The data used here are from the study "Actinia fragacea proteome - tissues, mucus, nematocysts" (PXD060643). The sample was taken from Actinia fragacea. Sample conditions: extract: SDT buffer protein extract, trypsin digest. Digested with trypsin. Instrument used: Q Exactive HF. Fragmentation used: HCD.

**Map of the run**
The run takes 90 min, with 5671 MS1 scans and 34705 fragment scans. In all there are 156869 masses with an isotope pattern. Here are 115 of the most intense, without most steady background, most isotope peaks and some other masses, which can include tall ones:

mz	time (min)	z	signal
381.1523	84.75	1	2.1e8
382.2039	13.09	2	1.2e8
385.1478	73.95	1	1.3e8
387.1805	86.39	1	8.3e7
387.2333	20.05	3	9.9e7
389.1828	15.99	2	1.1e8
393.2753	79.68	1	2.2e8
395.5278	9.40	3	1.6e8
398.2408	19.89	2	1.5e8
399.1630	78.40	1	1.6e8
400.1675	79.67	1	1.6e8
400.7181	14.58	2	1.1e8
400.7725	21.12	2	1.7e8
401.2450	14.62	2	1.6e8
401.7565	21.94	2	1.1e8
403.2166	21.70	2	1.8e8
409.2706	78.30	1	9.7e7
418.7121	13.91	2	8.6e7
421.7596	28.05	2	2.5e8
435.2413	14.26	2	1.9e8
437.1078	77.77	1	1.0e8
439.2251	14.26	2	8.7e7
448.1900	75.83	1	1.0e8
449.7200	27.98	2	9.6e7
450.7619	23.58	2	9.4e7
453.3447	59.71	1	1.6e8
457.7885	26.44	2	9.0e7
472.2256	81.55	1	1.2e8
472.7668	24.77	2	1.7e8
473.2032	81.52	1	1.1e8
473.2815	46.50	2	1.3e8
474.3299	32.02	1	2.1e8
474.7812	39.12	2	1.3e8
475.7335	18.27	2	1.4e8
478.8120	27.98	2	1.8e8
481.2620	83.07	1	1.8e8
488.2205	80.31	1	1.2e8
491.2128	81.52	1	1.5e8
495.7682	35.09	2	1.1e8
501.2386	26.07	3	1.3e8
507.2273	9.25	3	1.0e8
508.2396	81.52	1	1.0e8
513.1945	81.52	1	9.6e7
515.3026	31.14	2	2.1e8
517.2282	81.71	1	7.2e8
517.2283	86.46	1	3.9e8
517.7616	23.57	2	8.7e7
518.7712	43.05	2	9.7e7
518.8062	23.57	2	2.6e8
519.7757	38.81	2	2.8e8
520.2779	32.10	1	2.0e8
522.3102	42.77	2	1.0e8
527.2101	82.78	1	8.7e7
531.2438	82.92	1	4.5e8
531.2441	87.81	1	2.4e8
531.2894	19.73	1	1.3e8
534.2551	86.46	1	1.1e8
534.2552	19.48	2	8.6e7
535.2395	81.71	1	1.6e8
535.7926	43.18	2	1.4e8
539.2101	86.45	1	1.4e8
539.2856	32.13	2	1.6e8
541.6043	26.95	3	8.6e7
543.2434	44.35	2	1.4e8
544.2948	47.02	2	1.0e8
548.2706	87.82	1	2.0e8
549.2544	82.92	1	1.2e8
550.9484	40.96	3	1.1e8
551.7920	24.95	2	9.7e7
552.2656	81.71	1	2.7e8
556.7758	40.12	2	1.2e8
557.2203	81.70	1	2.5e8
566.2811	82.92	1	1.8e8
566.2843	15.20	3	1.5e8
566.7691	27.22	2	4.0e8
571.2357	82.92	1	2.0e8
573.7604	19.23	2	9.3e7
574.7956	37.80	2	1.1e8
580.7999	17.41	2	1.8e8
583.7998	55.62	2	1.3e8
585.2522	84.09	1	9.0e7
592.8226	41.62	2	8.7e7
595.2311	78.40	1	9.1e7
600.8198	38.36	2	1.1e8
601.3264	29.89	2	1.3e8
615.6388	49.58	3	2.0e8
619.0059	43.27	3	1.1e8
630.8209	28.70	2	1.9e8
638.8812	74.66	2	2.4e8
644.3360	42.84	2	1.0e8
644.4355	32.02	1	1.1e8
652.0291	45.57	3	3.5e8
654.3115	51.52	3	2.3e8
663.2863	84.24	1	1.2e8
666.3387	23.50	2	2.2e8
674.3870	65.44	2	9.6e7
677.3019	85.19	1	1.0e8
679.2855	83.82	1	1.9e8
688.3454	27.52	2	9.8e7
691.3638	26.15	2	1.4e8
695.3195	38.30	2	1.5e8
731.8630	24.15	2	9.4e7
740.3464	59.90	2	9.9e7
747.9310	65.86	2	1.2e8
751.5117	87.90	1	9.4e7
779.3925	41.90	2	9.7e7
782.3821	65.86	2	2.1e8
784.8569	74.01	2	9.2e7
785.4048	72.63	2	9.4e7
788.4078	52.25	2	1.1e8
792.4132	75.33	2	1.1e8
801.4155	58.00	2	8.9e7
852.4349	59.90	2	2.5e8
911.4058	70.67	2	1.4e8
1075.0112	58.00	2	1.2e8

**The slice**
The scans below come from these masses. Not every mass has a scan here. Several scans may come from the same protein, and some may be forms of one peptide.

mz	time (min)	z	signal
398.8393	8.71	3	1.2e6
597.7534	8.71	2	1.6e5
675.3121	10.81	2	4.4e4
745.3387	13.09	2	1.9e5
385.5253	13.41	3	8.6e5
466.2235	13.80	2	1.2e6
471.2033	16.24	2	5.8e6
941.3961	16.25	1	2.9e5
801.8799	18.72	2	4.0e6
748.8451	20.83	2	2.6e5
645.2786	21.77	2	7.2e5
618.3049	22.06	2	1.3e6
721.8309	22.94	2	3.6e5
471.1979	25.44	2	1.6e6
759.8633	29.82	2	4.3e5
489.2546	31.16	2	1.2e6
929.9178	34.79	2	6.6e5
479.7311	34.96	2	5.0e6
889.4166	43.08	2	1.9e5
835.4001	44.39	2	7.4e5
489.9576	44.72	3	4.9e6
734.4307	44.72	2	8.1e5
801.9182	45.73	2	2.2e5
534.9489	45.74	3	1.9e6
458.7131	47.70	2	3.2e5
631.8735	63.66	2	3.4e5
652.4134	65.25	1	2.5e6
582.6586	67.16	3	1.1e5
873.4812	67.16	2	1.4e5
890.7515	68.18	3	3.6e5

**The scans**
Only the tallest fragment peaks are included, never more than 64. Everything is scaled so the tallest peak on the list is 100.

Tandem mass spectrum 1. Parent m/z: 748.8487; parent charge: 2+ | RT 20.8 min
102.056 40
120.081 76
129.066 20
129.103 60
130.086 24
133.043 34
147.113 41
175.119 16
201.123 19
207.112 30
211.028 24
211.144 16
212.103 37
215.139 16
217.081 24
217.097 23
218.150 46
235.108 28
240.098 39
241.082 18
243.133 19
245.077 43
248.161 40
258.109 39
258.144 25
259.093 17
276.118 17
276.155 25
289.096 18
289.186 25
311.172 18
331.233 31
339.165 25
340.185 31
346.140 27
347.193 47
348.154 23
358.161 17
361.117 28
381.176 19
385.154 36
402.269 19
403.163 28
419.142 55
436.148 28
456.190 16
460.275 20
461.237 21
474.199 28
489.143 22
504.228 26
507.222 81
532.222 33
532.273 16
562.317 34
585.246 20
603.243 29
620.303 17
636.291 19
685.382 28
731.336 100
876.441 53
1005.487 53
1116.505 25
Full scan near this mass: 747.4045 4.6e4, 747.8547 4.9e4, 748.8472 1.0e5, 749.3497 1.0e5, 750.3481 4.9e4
Plausible peptides:
* FSEQEEGQSNLTK	high
Source protein: Vesicle-associated membrane protein 7 (LOC116297589, A0A6P8HZ94, Actinia tenebrosa)
Explained peaks:
102.056,Imm-E
120.081,Imm-F
129.103,y1-H2O
130.086,y1-NH3
147.113,y1
207.112,a2
217.097,b2-H2O
235.108,b2
248.161,y2
346.140,b3-H2O
474.199,b4-H2O
562.317,y5
603.243,b5-H2O
876.441,y8
1005.487,y9

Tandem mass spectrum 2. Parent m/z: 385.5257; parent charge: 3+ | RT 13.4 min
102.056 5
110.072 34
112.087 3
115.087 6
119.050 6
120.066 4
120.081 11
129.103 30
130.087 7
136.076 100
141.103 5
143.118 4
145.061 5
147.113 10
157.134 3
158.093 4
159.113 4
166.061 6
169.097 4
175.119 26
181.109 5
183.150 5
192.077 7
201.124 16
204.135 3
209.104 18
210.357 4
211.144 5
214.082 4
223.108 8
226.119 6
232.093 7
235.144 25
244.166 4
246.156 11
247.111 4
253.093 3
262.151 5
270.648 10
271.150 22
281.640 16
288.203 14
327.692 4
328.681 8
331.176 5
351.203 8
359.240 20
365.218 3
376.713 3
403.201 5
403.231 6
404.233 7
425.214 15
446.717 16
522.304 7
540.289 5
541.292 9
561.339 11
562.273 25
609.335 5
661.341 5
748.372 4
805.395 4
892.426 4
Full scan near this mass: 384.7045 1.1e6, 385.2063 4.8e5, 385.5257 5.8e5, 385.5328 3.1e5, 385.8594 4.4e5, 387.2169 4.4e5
Plausible peptides:
* YVSGSVHYSR	high
Source protein: Beta-galactosidase (LOC116296428, A0A6P8HY59, Actinia tenebrosa)
Explained peaks:
110.072,Imm-H
112.087,Imm-R-NH3
136.076,Imm-Y
145.061,internal SG
158.093,y1-NH3
175.119,y1
214.082,internal SGS-H2O
232.093,internal SGS
235.144,a2
262.151,y2
281.640,y4++
331.176,y5++
403.201,y7++
425.214,y3
446.717,y8++
562.273,y4
661.341,y5
748.372,y6
805.395,y7
892.426,y8

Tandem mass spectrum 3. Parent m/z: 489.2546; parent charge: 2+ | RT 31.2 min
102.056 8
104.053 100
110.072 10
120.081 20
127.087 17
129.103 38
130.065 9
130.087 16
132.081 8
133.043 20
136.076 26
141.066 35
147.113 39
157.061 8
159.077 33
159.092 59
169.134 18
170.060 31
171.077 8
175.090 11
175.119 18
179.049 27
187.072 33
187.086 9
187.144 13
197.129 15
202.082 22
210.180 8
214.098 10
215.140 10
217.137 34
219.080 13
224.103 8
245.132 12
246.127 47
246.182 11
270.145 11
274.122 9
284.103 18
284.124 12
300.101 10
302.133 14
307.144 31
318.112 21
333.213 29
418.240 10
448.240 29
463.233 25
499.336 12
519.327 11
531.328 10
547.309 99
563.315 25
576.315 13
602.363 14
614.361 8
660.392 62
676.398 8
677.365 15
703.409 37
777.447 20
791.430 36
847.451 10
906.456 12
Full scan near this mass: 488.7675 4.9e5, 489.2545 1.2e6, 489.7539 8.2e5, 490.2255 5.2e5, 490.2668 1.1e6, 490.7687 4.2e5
Plausible peptides:
* ADMIVDSVK	high
Source protein: Hematopoietic prostaglandin D synthase-like isoform X1 (LOC116306881, A0A6P8J0A8, Actinia tenebrosa)
Explained peaks:
104.053,Imm-M
129.103,y1-H2O
130.087,y1-NH3
147.113,y1
159.077,a2
187.072,b2
246.182,y2
284.124,internal VDS-H2O
300.101,b3-H2O
302.133,internal VDS
318.112,b3
333.213,y3
448.240,y4
547.309,y5
660.392,y6
791.430,y7
906.456,y8

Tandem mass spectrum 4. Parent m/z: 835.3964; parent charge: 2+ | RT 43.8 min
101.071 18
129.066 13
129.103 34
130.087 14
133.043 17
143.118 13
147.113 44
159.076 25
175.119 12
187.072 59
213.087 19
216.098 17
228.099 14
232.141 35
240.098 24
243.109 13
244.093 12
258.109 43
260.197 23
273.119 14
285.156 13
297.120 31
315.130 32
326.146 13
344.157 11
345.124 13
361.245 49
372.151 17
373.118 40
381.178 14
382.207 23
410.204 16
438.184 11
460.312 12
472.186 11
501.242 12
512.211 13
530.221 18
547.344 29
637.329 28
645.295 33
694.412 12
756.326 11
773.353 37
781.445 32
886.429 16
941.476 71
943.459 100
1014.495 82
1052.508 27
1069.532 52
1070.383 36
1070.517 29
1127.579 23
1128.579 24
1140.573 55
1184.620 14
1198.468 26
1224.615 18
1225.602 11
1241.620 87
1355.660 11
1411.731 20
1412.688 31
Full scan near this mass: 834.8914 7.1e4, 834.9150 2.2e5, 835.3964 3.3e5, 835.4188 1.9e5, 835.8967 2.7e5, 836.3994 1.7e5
Plausible peptides:
* DAAGNTAQC(+71.04)SFSVTVK	medium
Source protein: Sushi, von Willebrand factor type A, EGF and pentraxin domain-containing protein 1-like (LOC116291843, A0A6P8HQJ2, Actinia tenebrosa), if the peptide is right
Explained peaks:
101.071,Imm-Q
129.103,y1-H2O
130.087,y1-NH3
147.113,y1
159.076,a2
187.072,b2
240.098,b3-H2O
243.109,internal AGN
258.109,b3
273.119,internal GNT
297.120,b4-H2O
315.130,b4
344.157,internal AGNT
512.211,b6-H2O
530.221,b6
941.476,y8
1052.508,y9-NH3
1069.532,y9
1140.573,y10
1241.620,y11
1355.660,y12
1412.688,y13

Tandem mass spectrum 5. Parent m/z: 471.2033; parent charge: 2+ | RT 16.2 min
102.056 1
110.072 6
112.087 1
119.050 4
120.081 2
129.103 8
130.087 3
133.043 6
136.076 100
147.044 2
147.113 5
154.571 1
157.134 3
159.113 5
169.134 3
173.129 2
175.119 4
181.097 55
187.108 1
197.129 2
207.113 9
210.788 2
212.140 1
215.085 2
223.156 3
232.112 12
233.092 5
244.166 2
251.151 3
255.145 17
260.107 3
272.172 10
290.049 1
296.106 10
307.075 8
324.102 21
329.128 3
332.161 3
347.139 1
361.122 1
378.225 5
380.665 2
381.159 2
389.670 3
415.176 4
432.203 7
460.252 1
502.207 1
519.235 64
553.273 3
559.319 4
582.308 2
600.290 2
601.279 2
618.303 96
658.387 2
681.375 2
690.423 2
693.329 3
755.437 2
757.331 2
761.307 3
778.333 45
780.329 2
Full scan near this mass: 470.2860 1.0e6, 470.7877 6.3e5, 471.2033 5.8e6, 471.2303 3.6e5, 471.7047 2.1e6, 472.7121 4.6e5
Plausible peptides:
* YC(+57.02)VSC(+57.02)PR	high
Source protein: Sushi, von Willebrand factor type A, EGF and pentraxin domain-containing protein 1-like (LOC116291843, A0A6P8HQJ2, Actinia tenebrosa)
Explained peaks:
112.087,Imm-R-NH3
133.043,Imm-C(cam)
136.076,Imm-Y
159.113,internal VS-CO
175.119,y1
187.108,internal VS
232.112,internal C(+57.02)V-CO
255.145,y2-NH3
260.107,internal C(+57.02)V
272.172,y2
296.106,a2
324.102,b2
329.128,internal C(+57.02)VS-H2O
347.139,internal C(+57.02)VS
380.665,y6-H2O++
381.159,y6-NH3++
389.670,y6++
415.176,y3-NH3
432.203,y3
502.207,y4-NH3
519.235,y4
600.290,y5-H2O
601.279,y5-NH3
618.303,y5
761.307,y6-NH3
778.333,y6

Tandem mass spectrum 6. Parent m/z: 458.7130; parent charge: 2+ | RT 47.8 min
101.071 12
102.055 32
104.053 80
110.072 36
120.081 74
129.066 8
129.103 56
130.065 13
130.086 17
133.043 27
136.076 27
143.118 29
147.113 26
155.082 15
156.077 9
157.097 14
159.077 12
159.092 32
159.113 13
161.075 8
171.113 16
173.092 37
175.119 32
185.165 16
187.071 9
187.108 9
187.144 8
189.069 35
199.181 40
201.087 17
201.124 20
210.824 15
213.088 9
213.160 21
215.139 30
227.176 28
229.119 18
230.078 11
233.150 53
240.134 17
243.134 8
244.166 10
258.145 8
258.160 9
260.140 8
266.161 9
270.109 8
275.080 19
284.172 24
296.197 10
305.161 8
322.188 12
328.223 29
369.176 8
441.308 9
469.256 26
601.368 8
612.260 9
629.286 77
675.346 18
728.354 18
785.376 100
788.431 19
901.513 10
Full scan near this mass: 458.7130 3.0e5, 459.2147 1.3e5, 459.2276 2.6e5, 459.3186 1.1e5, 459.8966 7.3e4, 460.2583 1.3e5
Plausible peptides:
* MGVC(+57.02)FFR	high
Source protein: Sushi, von Willebrand factor type A, EGF and pentraxin domain-containing protein 1-like (LOC116291843, A0A6P8HQJ2, Actinia tenebrosa)
Explained peaks:
104.053,Imm-M
120.081,Imm-F
133.043,Imm-C(cam)
161.075,a2
175.119,y1
189.069,b2
260.140,a3
305.161,y2-NH3
322.188,y2
469.256,y3
612.260,y4-NH3
629.286,y4
728.354,y5
785.376,y6

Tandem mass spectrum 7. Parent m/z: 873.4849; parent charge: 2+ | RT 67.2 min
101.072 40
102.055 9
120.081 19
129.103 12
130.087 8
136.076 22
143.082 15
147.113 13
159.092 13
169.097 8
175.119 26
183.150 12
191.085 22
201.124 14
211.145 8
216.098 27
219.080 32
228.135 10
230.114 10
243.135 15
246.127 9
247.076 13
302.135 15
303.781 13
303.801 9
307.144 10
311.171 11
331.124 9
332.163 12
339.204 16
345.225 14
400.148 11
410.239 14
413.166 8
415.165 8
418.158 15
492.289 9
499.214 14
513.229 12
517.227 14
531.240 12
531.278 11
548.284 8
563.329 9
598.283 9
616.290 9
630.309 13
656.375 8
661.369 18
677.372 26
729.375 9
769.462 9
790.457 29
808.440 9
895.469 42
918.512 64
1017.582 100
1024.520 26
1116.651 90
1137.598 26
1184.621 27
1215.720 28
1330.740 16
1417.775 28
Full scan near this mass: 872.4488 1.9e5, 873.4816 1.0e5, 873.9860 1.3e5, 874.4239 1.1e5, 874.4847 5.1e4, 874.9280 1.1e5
Plausible peptides:
* ISQSDVVVQLNAFAVR	high
Source protein: Sushi, von Willebrand factor type A, EGF and pentraxin domain-containing protein 1-like (LOC116291843, A0A6P8HQJ2, Actinia tenebrosa)
Explained peaks:
101.072,Imm-Q
120.081,Imm-F
175.119,y1
201.124,b2
216.098,internal SQ
228.135,internal VQ
302.135,internal SDV
311.171,b3-H2O
331.124,internal QSD
345.225,y3
418.158,internal SQSD
492.289,y4
513.229,b5-H2O
531.240,b5
563.329,y5
630.309,b6
677.372,y6
729.375,b7
790.457,y7
918.512,y8
1017.582,y9
1116.651,y10
1215.720,y11
1330.740,y12
1417.775,y13

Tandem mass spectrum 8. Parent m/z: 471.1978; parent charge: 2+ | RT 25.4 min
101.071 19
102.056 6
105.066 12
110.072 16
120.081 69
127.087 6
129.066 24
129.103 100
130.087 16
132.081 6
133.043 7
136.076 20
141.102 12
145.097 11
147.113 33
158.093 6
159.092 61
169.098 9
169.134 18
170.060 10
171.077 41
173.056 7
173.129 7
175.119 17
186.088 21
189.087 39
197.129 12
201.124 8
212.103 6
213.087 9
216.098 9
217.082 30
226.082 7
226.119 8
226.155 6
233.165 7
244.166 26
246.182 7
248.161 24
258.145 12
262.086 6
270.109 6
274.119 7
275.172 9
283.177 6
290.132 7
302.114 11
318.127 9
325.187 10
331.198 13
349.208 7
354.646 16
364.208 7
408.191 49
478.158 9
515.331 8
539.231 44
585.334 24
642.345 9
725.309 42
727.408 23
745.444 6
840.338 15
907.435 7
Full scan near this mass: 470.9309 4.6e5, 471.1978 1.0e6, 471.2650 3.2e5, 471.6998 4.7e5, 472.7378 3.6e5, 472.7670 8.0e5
Plausible peptides:
* TDWMC(+57.02)TK	high
Source protein: Sushi, von Willebrand factor type A, EGF and pentraxin domain-containing protein 1-like (LOC116291843, A0A6P8HQJ2, Actinia tenebrosa)
Explained peaks:
129.103,y1-H2O
130.087,y1-NH3
133.043,Imm-C(cam)
147.113,y1
159.092,Imm-W
189.087,a2
217.082,b2
248.161,y2
354.646,y5-NH3++
408.191,y3
478.158,internal WMC(+57.02)
539.231,y4
725.309,y5
840.338,y6

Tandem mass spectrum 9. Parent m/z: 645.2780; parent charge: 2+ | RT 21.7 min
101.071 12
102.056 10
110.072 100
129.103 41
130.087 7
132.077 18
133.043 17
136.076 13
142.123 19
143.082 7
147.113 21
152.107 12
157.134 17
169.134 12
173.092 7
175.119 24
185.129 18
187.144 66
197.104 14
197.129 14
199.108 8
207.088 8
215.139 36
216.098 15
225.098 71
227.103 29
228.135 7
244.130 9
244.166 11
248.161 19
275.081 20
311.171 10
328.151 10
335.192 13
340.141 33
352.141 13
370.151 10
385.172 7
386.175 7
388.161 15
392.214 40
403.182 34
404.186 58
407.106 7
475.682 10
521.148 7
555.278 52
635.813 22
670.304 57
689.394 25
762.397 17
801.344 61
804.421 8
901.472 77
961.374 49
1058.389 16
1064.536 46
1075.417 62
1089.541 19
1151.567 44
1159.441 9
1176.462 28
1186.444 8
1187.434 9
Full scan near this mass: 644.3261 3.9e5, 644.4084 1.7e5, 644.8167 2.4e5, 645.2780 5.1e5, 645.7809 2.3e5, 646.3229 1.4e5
Plausible peptides:
* LTNC(+57.02)MN(+0.98)YGSTK	high
Source protein: Sushi, von Willebrand factor type A, EGF and pentraxin domain-containing protein 1-like (LOC116291843, A0A6P8HQJ2, Actinia tenebrosa)
Explained peaks:
129.103,y1-H2O
130.087,y1-NH3
133.043,Imm-C(cam)
136.076,Imm-Y
147.113,y1
187.144,a2
197.129,b2-H2O
215.139,b2
248.161,y2
311.171,b3-H2O
335.192,y3
392.214,y4
407.106,internal C(+57.02)MN(+0.98)
521.148,internal NC(+57.02)MN(+0.98)
555.278,y5
670.304,y6
801.344,y7
961.374,y8
1058.389,y9-NH3
1075.417,y9
1159.441,y10-NH3
1176.462,y10

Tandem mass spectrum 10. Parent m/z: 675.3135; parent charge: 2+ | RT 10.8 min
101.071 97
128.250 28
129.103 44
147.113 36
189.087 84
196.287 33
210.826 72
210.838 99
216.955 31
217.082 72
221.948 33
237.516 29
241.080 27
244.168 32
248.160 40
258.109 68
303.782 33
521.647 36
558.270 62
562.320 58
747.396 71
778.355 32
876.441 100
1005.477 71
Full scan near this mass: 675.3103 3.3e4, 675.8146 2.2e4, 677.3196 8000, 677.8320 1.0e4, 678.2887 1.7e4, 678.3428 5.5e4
Compared with scan 1, the neutral mass is about 147.07 Da lighter. The peaks in common include scan 1's y1, y2, y5, y8 and y9.
Plausible peptides:
* SEQEEGQSNLTK	high
Source protein: Vesicle-associated membrane protein 7 (LOC116297589, A0A6P8HZ94, Actinia tenebrosa)
Explained peaks:
101.071,Imm-Q
129.103,y1-H2O
147.113,y1
189.087,a2
217.082,b2
248.160,y2
258.109,internal EQ
558.270,y10-H2O++
562.320,y5
747.396,y7
876.441,y8
1005.477,y9

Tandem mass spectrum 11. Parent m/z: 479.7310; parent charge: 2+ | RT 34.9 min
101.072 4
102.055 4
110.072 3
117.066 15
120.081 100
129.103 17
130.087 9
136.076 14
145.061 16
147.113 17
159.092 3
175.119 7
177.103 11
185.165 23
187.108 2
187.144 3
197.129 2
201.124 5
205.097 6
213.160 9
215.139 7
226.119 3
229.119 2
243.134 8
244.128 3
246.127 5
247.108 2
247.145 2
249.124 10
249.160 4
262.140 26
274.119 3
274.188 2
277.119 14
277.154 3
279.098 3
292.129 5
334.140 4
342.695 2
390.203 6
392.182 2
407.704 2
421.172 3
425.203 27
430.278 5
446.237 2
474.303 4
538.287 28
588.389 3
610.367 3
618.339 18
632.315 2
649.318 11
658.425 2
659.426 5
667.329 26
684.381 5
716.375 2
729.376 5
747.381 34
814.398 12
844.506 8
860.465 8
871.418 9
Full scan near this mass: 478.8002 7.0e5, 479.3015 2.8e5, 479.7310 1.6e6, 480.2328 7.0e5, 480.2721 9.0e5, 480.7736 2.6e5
Plausible peptides:
* SGFELYDK	high
Source protein: Sushi, von Willebrand factor type A, EGF and pentraxin domain-containing protein 1-like (LOC116291843, A0A6P8HQJ2, Actinia tenebrosa)
Explained peaks:
102.055,Imm-E
117.066,a2
120.081,Imm-F
129.103,y1-H2O
130.087,y1-NH3
136.076,Imm-Y
145.061,b2
147.113,y1
177.103,internal GF-CO
205.097,internal GF
215.139,internal EL-CO
243.134,internal EL
244.128,y2-H2O
249.124,internal FE-CO
249.160,internal LY-CO
262.140,y2
274.119,b3-H2O
277.119,internal FE
277.154,internal LY
279.098,internal YD
292.129,b3
334.140,internal GFE
390.203,internal FEL
392.182,internal LYD
407.704,y6++
421.172,b4
425.203,y3
538.287,y4
649.318,y5-H2O
667.329,y5
814.398,y6
871.418,y7

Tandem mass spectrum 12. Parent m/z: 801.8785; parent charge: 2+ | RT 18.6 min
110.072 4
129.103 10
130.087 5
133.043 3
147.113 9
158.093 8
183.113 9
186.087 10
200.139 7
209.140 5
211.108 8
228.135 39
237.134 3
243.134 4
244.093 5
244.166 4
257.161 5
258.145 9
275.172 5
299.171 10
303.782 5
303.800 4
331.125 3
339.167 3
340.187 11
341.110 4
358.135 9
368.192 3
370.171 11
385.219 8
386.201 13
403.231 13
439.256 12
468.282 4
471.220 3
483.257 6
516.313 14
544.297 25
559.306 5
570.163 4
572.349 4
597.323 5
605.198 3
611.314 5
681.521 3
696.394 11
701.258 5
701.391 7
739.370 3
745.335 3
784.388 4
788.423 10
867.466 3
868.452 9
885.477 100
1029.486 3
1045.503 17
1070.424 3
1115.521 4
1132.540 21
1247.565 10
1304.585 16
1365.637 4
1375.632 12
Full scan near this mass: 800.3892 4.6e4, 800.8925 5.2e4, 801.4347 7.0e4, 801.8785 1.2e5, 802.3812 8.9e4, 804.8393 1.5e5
Plausible peptides:
* INAGDSC(+57.02)PSGQIQQK	fairly high
Source protein: Sushi, von Willebrand factor type A, EGF and pentraxin domain-containing protein 1-like (LOC116291843, A0A6P8HQJ2, Actinia tenebrosa)
Explained peaks:
129.103,y1-H2O
130.087,y1-NH3
133.043,Imm-C(cam)
147.113,y1
158.093,internal NA-CO
186.087,internal NA
200.139,a2
211.108,b2-NH3
228.135,b2
244.093,internal AGD
257.161,y2-H2O
258.145,y2-NH3
275.172,y2
299.171,b3
331.125,internal AGDS
339.167,b4-NH3
358.135,internal NAGD
370.171,internal PSGQ
385.219,y3-H2O
386.201,y3-NH3
403.231,y3
471.220,b5
483.257,internal PSGQI
516.313,y4
611.314,internal PSGQIQ
701.258,b7-NH3
701.391,y6
745.335,y14++
788.423,y7
867.466,y8-H2O
868.452,y8-NH3
885.477,y8
1045.503,y9
1070.424,b11-NH3
1115.521,y10-NH3
1132.540,y10
1247.565,y11
1304.585,y12
1375.632,y13

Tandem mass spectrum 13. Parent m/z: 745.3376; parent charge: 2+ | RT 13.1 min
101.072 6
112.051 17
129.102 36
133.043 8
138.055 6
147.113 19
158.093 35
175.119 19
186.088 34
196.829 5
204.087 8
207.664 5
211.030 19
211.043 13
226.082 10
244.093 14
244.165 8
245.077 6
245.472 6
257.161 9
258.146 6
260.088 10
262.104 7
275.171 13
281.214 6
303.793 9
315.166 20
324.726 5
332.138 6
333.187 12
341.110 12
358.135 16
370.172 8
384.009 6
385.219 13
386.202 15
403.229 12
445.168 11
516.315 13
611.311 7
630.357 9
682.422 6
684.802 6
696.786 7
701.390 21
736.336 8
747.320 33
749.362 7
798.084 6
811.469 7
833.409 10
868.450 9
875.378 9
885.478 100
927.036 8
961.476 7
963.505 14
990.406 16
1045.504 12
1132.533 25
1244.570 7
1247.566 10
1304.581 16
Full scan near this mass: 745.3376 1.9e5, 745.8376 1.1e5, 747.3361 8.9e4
Compared with scan 12, this peptide measures about 113.08 Da lighter. Recurring here: scan 12's y3, y4, y6, y8, y9, y10, y11 and y12. Shifted by that mass: that scan's b3 to 186.088 (b2 here), b5 to 358.135 (b4 here).
Plausible peptides:
* NAGDSC(+57.02)PSGQIQQK	high
Source protein: Sushi, von Willebrand factor type A, EGF and pentraxin domain-containing protein 1-like (LOC116291843, A0A6P8HQJ2, Actinia tenebrosa)
Explained peaks:
101.072,Imm-Q
129.102,y1-H2O
133.043,Imm-C(cam)
147.113,y1
158.093,a2
186.088,b2
226.082,b3-NH3
244.093,internal AGD
257.161,y2-H2O
258.146,y2-NH3
260.088,internal GDS
275.171,y2
341.110,b4-NH3
358.135,b4
370.172,internal PSGQ
385.219,y3-H2O
386.202,y3-NH3
403.229,y3
445.168,b5
516.315,y4
611.311,internal PSGQIQ
701.390,y6
736.336,parent-H2O++
868.450,y8-NH3
885.478,y8
1045.504,y9
1132.533,y10
1247.566,y11
1304.581,y12

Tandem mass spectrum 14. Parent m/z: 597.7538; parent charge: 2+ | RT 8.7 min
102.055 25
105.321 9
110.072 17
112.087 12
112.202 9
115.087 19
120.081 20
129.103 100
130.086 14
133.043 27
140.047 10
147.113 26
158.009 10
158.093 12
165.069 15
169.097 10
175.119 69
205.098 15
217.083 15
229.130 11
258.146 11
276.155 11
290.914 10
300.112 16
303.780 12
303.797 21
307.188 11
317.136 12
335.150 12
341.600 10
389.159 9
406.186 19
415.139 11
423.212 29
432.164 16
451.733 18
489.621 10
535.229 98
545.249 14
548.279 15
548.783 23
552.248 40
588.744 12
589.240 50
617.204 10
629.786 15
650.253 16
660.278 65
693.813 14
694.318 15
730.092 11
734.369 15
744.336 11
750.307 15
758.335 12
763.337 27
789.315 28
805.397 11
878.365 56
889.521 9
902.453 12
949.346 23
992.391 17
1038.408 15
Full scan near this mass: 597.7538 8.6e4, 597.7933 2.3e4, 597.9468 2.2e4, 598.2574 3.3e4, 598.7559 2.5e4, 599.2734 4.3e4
Plausible peptides:
* C(+57.02)RDIDEC(+57.02)AR	high
Source protein: Sushi, von Willebrand factor type A, EGF and pentraxin domain-containing protein 1-like (LOC116291843, A0A6P8HQJ2, Actinia tenebrosa)
Explained peaks:
102.055,Imm-E
112.087,Imm-R-NH3
133.043,a1
158.093,y1-NH3
175.119,y1
229.130,y2-NH3
300.112,b2-NH3
317.136,b2
389.159,y3-NH3
406.186,y3
415.139,b3-NH3
432.164,b3
535.229,y4
545.249,b4
588.744,parent-H2O++
589.240,parent-NH3++
650.253,y5
660.278,b5
763.337,y6
789.315,b6
878.365,y7
949.346,b7

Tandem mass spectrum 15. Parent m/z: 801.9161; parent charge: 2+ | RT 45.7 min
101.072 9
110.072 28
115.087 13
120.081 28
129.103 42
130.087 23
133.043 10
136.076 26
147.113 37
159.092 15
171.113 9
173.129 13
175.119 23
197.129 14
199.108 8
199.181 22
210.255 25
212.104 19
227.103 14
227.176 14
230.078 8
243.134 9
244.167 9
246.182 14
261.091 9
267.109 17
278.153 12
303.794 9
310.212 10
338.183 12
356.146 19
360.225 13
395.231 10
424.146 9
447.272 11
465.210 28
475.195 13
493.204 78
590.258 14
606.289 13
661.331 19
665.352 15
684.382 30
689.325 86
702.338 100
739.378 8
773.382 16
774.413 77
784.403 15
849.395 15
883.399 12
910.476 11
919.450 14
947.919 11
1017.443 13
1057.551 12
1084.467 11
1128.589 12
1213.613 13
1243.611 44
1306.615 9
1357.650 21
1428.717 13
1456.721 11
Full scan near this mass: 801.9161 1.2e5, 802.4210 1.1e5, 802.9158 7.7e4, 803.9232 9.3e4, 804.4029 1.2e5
Plausible peptides:
* IIWRDPEFADNVK	high
Source protein: Sushi, von Willebrand factor type A, EGF and pentraxin domain-containing protein 1-like (LOC116291843, A0A6P8HQJ2, Actinia tenebrosa)
Explained peaks:
120.081,Imm-F
129.103,y1-H2O
130.087,y1-NH3
147.113,y1
159.092,Imm-W
199.181,a2
227.176,b2
246.182,y2
338.183,y6-H2O++
360.225,y3
684.382,b5
910.476,b7
919.450,y8
1017.443,y9-NH3
1057.551,b8
1128.589,b9
1243.611,b10
1357.650,b11
1456.721,b12

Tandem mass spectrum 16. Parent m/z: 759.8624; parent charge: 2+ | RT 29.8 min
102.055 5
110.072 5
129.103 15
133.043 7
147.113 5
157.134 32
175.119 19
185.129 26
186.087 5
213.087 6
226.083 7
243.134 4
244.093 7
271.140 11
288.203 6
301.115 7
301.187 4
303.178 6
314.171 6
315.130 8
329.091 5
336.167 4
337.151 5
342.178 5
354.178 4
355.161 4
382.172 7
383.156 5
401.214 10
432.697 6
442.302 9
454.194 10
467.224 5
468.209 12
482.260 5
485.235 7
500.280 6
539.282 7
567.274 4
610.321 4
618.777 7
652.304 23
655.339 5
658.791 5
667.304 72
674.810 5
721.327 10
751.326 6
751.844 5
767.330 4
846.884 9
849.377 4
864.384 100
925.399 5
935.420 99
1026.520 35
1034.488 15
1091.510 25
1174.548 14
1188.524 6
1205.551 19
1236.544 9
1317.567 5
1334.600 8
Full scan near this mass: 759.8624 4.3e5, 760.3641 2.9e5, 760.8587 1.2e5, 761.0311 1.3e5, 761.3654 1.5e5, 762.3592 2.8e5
Plausible peptides:
* ALENGVAPDNAYER	high
Source protein: Hematopoietic prostaglandin D synthase-like isoform X1 (LOC116306881, A0A6P8J0A8, Actinia tenebrosa)
Explained peaks:
102.055,Imm-E
157.134,a2
175.119,y1
185.129,b2
186.087,internal NA
213.087,internal PD
226.083,internal EN-H2O
243.134,internal LE
244.093,internal EN
271.140,internal NGV
301.115,internal ENG
314.171,b3
342.178,internal NGVA
432.697,y7++
467.224,y3
468.209,y8++
485.235,b5
567.274,b6-NH3
652.304,y5
655.339,b7
658.791,y12-H2O++
767.330,y6
864.384,y7
935.420,y8
1034.488,y9
1091.510,y10
1188.524,y11-NH3
1205.551,y11
1317.567,y12-NH3
1334.600,y12

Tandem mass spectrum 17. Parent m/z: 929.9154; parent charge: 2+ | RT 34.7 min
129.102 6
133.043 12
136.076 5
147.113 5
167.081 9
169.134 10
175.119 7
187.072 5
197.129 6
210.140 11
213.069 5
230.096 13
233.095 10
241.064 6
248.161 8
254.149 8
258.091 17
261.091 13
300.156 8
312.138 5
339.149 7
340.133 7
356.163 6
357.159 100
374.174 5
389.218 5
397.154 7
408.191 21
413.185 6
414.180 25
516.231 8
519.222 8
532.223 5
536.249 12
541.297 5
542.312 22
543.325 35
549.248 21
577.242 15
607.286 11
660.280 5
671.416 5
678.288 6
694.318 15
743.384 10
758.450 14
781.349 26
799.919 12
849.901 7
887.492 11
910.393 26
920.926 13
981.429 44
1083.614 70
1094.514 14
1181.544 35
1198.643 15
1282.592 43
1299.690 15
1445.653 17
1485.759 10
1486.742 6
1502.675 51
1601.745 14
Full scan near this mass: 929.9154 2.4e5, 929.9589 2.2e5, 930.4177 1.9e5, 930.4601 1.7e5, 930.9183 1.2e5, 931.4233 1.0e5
Plausible peptides:
* C(+57.02)PVGYTSLAESSAQC(+57.02)TK	fairly high
Source protein: Sushi, von Willebrand factor type A, EGF and pentraxin domain-containing protein 1-like (LOC116291843, A0A6P8HQJ2, Actinia tenebrosa)
Explained peaks:
129.102,y1-H2O
133.043,a1
136.076,Imm-Y
147.113,y1
169.134,internal PV-CO
197.129,internal PV
230.096,a2
248.161,y2
254.149,internal PVG
258.091,b2
339.149,b3-H2O
357.159,b3
408.191,y3
414.180,b4
519.222,y4-NH3
536.249,y4
549.248,a5
577.242,b5
607.286,y5
660.280,b6-H2O
678.288,b6
694.318,y6
781.349,y7
849.901,y16++
910.393,y8
981.429,y9
1094.514,y10
1181.544,y11
1282.592,y12
1445.653,y13
1502.675,y14
1601.745,y15

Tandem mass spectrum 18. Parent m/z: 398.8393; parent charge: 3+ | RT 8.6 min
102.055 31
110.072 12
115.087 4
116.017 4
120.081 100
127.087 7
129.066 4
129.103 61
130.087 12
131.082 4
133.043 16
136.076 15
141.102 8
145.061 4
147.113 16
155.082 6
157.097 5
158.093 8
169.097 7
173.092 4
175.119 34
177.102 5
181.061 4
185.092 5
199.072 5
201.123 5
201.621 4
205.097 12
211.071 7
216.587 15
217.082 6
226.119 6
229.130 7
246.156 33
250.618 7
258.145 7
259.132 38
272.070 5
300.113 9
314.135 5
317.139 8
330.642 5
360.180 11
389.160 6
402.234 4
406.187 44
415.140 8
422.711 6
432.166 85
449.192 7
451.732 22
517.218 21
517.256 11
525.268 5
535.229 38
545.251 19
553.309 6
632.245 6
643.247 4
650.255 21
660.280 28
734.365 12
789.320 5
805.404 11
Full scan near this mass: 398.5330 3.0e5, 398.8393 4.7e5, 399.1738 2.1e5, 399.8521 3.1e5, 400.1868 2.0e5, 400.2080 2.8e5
Same neutral mass as scan 14, at another charge and at about the same time. Recurring here: scan 14's b3, b4, b5, b6, y1, y3, y4 and y5.
Plausible peptides:
* C(+57.02)RDIDEC(+57.02)AR	high
Source protein: Sushi, von Willebrand factor type A, EGF and pentraxin domain-containing protein 1-like (LOC116291843, A0A6P8HQJ2, Actinia tenebrosa)
Explained peaks:
102.055,Imm-E
133.043,a1
158.093,y1-NH3
175.119,y1
216.587,b3++
229.130,y2-NH3
246.156,y2
300.113,b2-NH3
317.139,b2
330.642,b5++
389.160,y3-NH3
406.187,y3
415.140,b3-NH3
432.166,b3
517.218,y4-H2O
517.256,a4
535.229,y4
545.251,b4
632.245,y5-H2O
643.247,b5-NH3
650.255,y5
660.280,b5
789.320,b6

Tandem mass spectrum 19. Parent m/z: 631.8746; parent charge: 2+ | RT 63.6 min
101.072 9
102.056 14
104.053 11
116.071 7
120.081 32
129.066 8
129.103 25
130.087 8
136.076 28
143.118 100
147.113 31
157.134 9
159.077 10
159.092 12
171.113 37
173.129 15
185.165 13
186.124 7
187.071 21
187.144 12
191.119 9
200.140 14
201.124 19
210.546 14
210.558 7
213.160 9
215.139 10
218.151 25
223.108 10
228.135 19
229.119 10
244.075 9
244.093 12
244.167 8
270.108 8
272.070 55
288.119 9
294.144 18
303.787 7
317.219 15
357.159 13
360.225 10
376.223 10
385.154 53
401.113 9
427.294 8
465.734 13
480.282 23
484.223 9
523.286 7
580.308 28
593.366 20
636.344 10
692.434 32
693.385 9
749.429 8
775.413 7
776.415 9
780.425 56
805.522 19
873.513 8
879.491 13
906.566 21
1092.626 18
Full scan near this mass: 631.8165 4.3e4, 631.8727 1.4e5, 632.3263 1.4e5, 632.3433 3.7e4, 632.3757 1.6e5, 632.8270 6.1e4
Plausible peptides:
* GLGETLVLYVAK	high
Source protein: Sushi, von Willebrand factor type A, EGF and pentraxin domain-containing protein 1-like (LOC116291843, A0A6P8HQJ2, Actinia tenebrosa)
Explained peaks:
102.056,Imm-E
129.103,y1-H2O
130.087,y1-NH3
136.076,Imm-Y
143.118,a2
147.113,y1
171.113,b2
200.140,a3
201.124,y2-NH3
218.151,y2
228.135,b3
270.108,internal GET-H2O
288.119,internal GET
317.219,y3
376.223,internal VLY
427.294,internal TLVL
480.282,y4
593.366,y5
692.434,y6
805.522,y7
906.566,y8
1092.626,y10

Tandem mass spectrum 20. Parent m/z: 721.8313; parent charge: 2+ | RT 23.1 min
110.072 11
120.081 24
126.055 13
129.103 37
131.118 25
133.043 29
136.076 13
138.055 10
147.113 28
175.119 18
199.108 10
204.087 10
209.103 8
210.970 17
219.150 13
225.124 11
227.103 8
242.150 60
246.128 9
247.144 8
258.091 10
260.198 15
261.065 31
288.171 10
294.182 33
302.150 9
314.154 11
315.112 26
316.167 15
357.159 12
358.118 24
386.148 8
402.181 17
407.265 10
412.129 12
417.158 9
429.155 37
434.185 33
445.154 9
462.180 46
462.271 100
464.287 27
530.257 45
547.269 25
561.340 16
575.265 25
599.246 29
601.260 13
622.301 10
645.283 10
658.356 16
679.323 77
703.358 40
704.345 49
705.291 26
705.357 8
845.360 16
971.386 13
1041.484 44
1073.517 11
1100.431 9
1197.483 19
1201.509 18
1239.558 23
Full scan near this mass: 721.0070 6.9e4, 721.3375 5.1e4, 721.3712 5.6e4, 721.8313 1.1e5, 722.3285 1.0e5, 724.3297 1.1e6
Plausible peptides:
* LQC(+57.02)PVAEDPDNGK	high
Source protein: Sushi, von Willebrand factor type A, EGF and pentraxin domain-containing protein 1-like (LOC116291843, A0A6P8HQJ2, Actinia tenebrosa)
Explained peaks:
129.103,y1-H2O
133.043,Imm-C(cam)
147.113,y1
225.124,b2-NH3
242.150,b2
402.181,b3
530.257,y5
601.260,y11++
645.283,y6
845.360,y8
1041.484,y10
1201.509,y11

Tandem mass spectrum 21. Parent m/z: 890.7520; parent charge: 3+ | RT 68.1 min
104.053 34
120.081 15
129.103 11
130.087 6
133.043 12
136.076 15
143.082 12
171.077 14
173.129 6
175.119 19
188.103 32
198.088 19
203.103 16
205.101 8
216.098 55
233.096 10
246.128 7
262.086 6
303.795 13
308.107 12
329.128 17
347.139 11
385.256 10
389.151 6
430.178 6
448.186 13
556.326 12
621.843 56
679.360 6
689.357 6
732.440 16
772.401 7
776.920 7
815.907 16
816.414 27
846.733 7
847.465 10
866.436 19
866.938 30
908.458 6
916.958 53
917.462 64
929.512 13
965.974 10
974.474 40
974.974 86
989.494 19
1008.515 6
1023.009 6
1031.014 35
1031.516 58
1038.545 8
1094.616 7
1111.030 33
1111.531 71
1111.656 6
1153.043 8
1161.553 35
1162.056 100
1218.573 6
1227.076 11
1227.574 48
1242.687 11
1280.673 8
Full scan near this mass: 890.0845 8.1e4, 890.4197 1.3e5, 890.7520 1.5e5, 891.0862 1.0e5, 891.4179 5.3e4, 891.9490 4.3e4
Plausible peptides:
* NTMTC(+57.02)LDTTSWDMPIISC(+57.02)RPIR isolated at M+2	high
Source protein: Sushi, von Willebrand factor type A, EGF and pentraxin domain-containing protein 1-like (LOC116291843, A0A6P8HQJ2, Actinia tenebrosa)
Explained peaks:
104.053,Imm-M
133.043,Imm-C(cam)
175.119,y1
188.103,a2
198.088,b2-H2O
203.103,internal TT
205.101,internal TM-CO
216.098,b2
233.096,internal TM
262.086,internal TC(+57.02)
329.128,b3-H2O
347.139,b3
385.256,y3
389.151,internal C(+57.02)LD
430.178,b4-H2O
448.186,b4
556.326,y9++
621.843,y10++
679.360,y11++
772.401,y12++
815.907,y13++
816.414,y13++ 13C
866.436,y14++
866.938,y14++ 13C
908.458,y15-NH3++
916.958,y15++
917.462,y15++ 13C
965.974,y16-NH3++
974.474,y16++
974.974,y16++ 13C
1031.014,y17++
1031.516,y17++ 13C
1094.616,y9-NH3
1111.030,y18++
1111.531,y18++ 13C
1111.656,y9
1153.043,y19-NH3++
1161.553,y19++
1162.056,y19++ 13C
1218.573,y20-NH3++
1227.076,y20++
1227.574,y20++ 13C
1242.687,y10

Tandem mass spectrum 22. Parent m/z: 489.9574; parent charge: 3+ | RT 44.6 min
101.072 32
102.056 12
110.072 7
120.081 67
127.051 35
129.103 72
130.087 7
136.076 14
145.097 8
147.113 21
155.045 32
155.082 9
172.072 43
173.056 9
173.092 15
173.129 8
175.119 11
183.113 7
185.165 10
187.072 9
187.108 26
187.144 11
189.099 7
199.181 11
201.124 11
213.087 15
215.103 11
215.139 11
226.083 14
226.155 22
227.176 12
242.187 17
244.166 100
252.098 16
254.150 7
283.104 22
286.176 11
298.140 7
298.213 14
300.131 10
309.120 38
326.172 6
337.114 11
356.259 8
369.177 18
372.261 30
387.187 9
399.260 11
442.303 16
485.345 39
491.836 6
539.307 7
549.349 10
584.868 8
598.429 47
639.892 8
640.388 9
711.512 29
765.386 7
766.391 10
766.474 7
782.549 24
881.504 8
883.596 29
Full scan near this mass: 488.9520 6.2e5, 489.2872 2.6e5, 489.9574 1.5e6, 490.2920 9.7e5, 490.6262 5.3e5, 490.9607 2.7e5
Plausible peptides:
* GNQADVTALLLKPK	high
Source protein: Sushi, von Willebrand factor type A, EGF and pentraxin domain-containing protein 1-like (LOC116291843, A0A6P8HQJ2, Actinia tenebrosa)
Explained peaks:
101.072,Imm-Q
129.103,y1-H2O
130.087,y1-NH3
145.097,internal TA-CO
147.113,y1
155.045,b2-NH3
155.082,internal TA-H2O
172.072,b2
173.092,internal TA
173.129,internal VT-CO
183.113,internal VT-H2O
187.072,internal AD
187.108,internal DV-CO
199.181,internal LL-CO
201.124,internal VT
215.103,internal DV
226.155,y2-H2O
227.176,internal LL
242.187,internal LK
244.166,y2
283.104,b3-NH3
286.176,internal TAL
298.213,internal ALL
300.131,b3
356.259,y6++
372.261,y3
387.187,internal ADVT
399.260,internal TALL
442.303,y8++
485.345,y4
491.836,y9++
549.349,y10++
584.868,y11++
598.429,y5
639.892,y12-H2O++
640.388,y12-NH3++
711.512,y6
782.549,y7
883.596,y8

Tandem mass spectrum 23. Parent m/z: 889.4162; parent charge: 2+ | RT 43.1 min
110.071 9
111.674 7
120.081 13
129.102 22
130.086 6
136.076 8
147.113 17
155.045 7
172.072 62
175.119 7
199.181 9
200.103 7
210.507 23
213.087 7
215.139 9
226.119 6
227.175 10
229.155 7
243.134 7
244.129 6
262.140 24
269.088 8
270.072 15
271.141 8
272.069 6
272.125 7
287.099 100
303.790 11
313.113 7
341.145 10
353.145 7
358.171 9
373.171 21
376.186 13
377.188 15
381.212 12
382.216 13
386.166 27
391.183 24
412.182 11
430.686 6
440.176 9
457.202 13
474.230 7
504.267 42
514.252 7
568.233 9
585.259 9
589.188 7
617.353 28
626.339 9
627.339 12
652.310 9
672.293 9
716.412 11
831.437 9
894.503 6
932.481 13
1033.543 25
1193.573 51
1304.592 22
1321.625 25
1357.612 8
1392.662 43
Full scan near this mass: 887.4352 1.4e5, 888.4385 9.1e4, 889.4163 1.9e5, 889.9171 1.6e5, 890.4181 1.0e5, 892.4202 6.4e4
Plausible peptides:
* NGDVAQC(+57.02)TTDVIIEDK	high
Source protein: Sushi, von Willebrand factor type A, EGF and pentraxin domain-containing protein 1-like (LOC116291843, A0A6P8HQJ2, Actinia tenebrosa)
Explained peaks:
129.102,y1-H2O
130.086,y1-NH3
147.113,y1
155.045,b2-NH3
172.072,b2
199.181,internal II-CO
200.103,internal AQ
215.139,internal IE-CO
227.175,internal II
243.134,internal IE
244.129,y2-H2O
262.140,y2
269.088,b3-H2O
270.072,b3-NH3
272.125,internal GDV
287.099,b3
358.171,a4
373.171,y3-H2O
386.166,b4
391.183,y3
440.176,b5-NH3
457.202,b5
504.267,y4
568.233,b6-NH3
585.259,b6
617.353,y5
652.310,y11-H2O++
716.412,y6
831.437,y7
932.481,y8
1033.543,y9
1193.573,y10
1304.592,y11-NH3
1321.625,y11
1392.662,y12

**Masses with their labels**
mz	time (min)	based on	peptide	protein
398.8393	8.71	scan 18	C(+57.02)RDIDEC(+57.02)AR	Sushi, von Willebrand factor type A, EGF and pentraxin domain-containing protein 1-like (A0A6P8HQJ2)
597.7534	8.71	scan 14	C(+57.02)RDIDEC(+57.02)AR	Sushi, von Willebrand factor type A, EGF and pentraxin domain-containing protein 1-like (A0A6P8HQJ2)
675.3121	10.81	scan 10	SEQEEGQSNLTK	Vesicle-associated membrane protein 7 (A0A6P8HZ94)
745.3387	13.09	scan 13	NAGDSC(+57.02)PSGQIQQK	Sushi, von Willebrand factor type A, EGF and pentraxin domain-containing protein 1-like (A0A6P8HQJ2)
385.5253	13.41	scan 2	YVSGSVHYSR	Beta-galactosidase (A0A6P8HY59)
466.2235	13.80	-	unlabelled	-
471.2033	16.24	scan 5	YC(+57.02)VSC(+57.02)PR	Sushi, von Willebrand factor type A, EGF and pentraxin domain-containing protein 1-like (A0A6P8HQJ2)
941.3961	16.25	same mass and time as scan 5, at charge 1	YC(+57.02)VSC(+57.02)PR	Sushi, von Willebrand factor type A, EGF and pentraxin domain-containing protein 1-like (A0A6P8HQJ2)
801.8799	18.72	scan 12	INAGDSC(+57.02)PSGQIQQK	Sushi, von Willebrand factor type A, EGF and pentraxin domain-containing protein 1-like (A0A6P8HQJ2)
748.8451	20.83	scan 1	FSEQEEGQSNLTK	Vesicle-associated membrane protein 7 (A0A6P8HZ94)
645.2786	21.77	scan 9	LTNC(+57.02)MN(+0.98)YGSTK	Sushi, von Willebrand factor type A, EGF and pentraxin domain-containing protein 1-like (A0A6P8HQJ2)
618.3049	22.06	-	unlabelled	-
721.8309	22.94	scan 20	LQC(+57.02)PVAEDPDNGK	Sushi, von Willebrand factor type A, EGF and pentraxin domain-containing protein 1-like (A0A6P8HQJ2)
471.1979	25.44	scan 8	TDWMC(+57.02)TK	Sushi, von Willebrand factor type A, EGF and pentraxin domain-containing protein 1-like (A0A6P8HQJ2)
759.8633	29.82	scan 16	ALENGVAPDNAYER	Hematopoietic prostaglandin D synthase-like isoform X1 (A0A6P8J0A8)
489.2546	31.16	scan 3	ADMIVDSVK	Hematopoietic prostaglandin D synthase-like isoform X1 (A0A6P8J0A8)
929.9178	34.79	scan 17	C(+57.02)PVGYTSLAESSAQC(+57.02)TK	Sushi, von Willebrand factor type A, EGF and pentraxin domain-containing protein 1-like (A0A6P8HQJ2)
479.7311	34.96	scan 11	SGFELYDK	Sushi, von Willebrand factor type A, EGF and pentraxin domain-containing protein 1-like (A0A6P8HQJ2)
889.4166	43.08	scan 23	NGDVAQC(+57.02)TTDVIIEDK	Sushi, von Willebrand factor type A, EGF and pentraxin domain-containing protein 1-like (A0A6P8HQJ2)
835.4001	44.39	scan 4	DAAGNTAQC(+71.04)SFSVTVK (uncertain)	Sushi, von Willebrand factor type A, EGF and pentraxin domain-containing protein 1-like (A0A6P8HQJ2), if the peptide is right
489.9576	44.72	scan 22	GNQADVTALLLKPK	Sushi, von Willebrand factor type A, EGF and pentraxin domain-containing protein 1-like (A0A6P8HQJ2)
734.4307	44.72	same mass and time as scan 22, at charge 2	GNQADVTALLLKPK	Sushi, von Willebrand factor type A, EGF and pentraxin domain-containing protein 1-like (A0A6P8HQJ2)
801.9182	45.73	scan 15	IIWRDPEFADNVK	Sushi, von Willebrand factor type A, EGF and pentraxin domain-containing protein 1-like (A0A6P8HQJ2)
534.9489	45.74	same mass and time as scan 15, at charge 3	IIWRDPEFADNVK	Sushi, von Willebrand factor type A, EGF and pentraxin domain-containing protein 1-like (A0A6P8HQJ2)
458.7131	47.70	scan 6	MGVC(+57.02)FFR	Sushi, von Willebrand factor type A, EGF and pentraxin domain-containing protein 1-like (A0A6P8HQJ2)
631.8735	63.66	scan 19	GLGETLVLYVAK	Sushi, von Willebrand factor type A, EGF and pentraxin domain-containing protein 1-like (A0A6P8HQJ2)
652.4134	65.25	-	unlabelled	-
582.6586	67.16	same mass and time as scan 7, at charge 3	ISQSDVVVQLNAFAVR	Sushi, von Willebrand factor type A, EGF and pentraxin domain-containing protein 1-like (A0A6P8HQJ2)
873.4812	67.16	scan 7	ISQSDVVVQLNAFAVR	Sushi, von Willebrand factor type A, EGF and pentraxin domain-containing protein 1-like (A0A6P8HQJ2)
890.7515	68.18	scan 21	NTMTC(+57.02)LDTTSWDMPIISC(+57.02)RPIR isolated at M+2	Sushi, von Willebrand factor type A, EGF and pentraxin domain-containing protein 1-like (A0A6P8HQJ2)

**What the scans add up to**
- Scans 1 and 10: 2 peptides of Vesicle-associated membrane protein 7 (LOC116297589, A0A6P8HZ94, Actinia tenebrosa). These scans cover residues 117-129 of its 223 residues.
- Scans 3 and 16: 2 peptides of Hematopoietic prostaglandin D synthase-like isoform X1 (LOC116306881, A0A6P8J0A8, Actinia tenebrosa). These scans cover residues 75-88 and 91-99 of its 216 residues.
- Scans 5, 6, 7, 8, 9, 11, 12, 13, 14, 15, 17, 18, 19, 20, 21, 22 and 23: 16 peptides of Sushi, von Willebrand factor type A, EGF and pentraxin domain-containing protein 1-like (LOC116291843, A0A6P8HQJ2, Actinia tenebrosa). These scans cover residues 117-132, 179-185, 188-194, 366-373, 376-384, 470-491, 576-589, 623-638, 661-673, 688-699, 717-740, 780-794, 805-811 and 825-841 of its 1027 residues. Scan 4 may belong here too.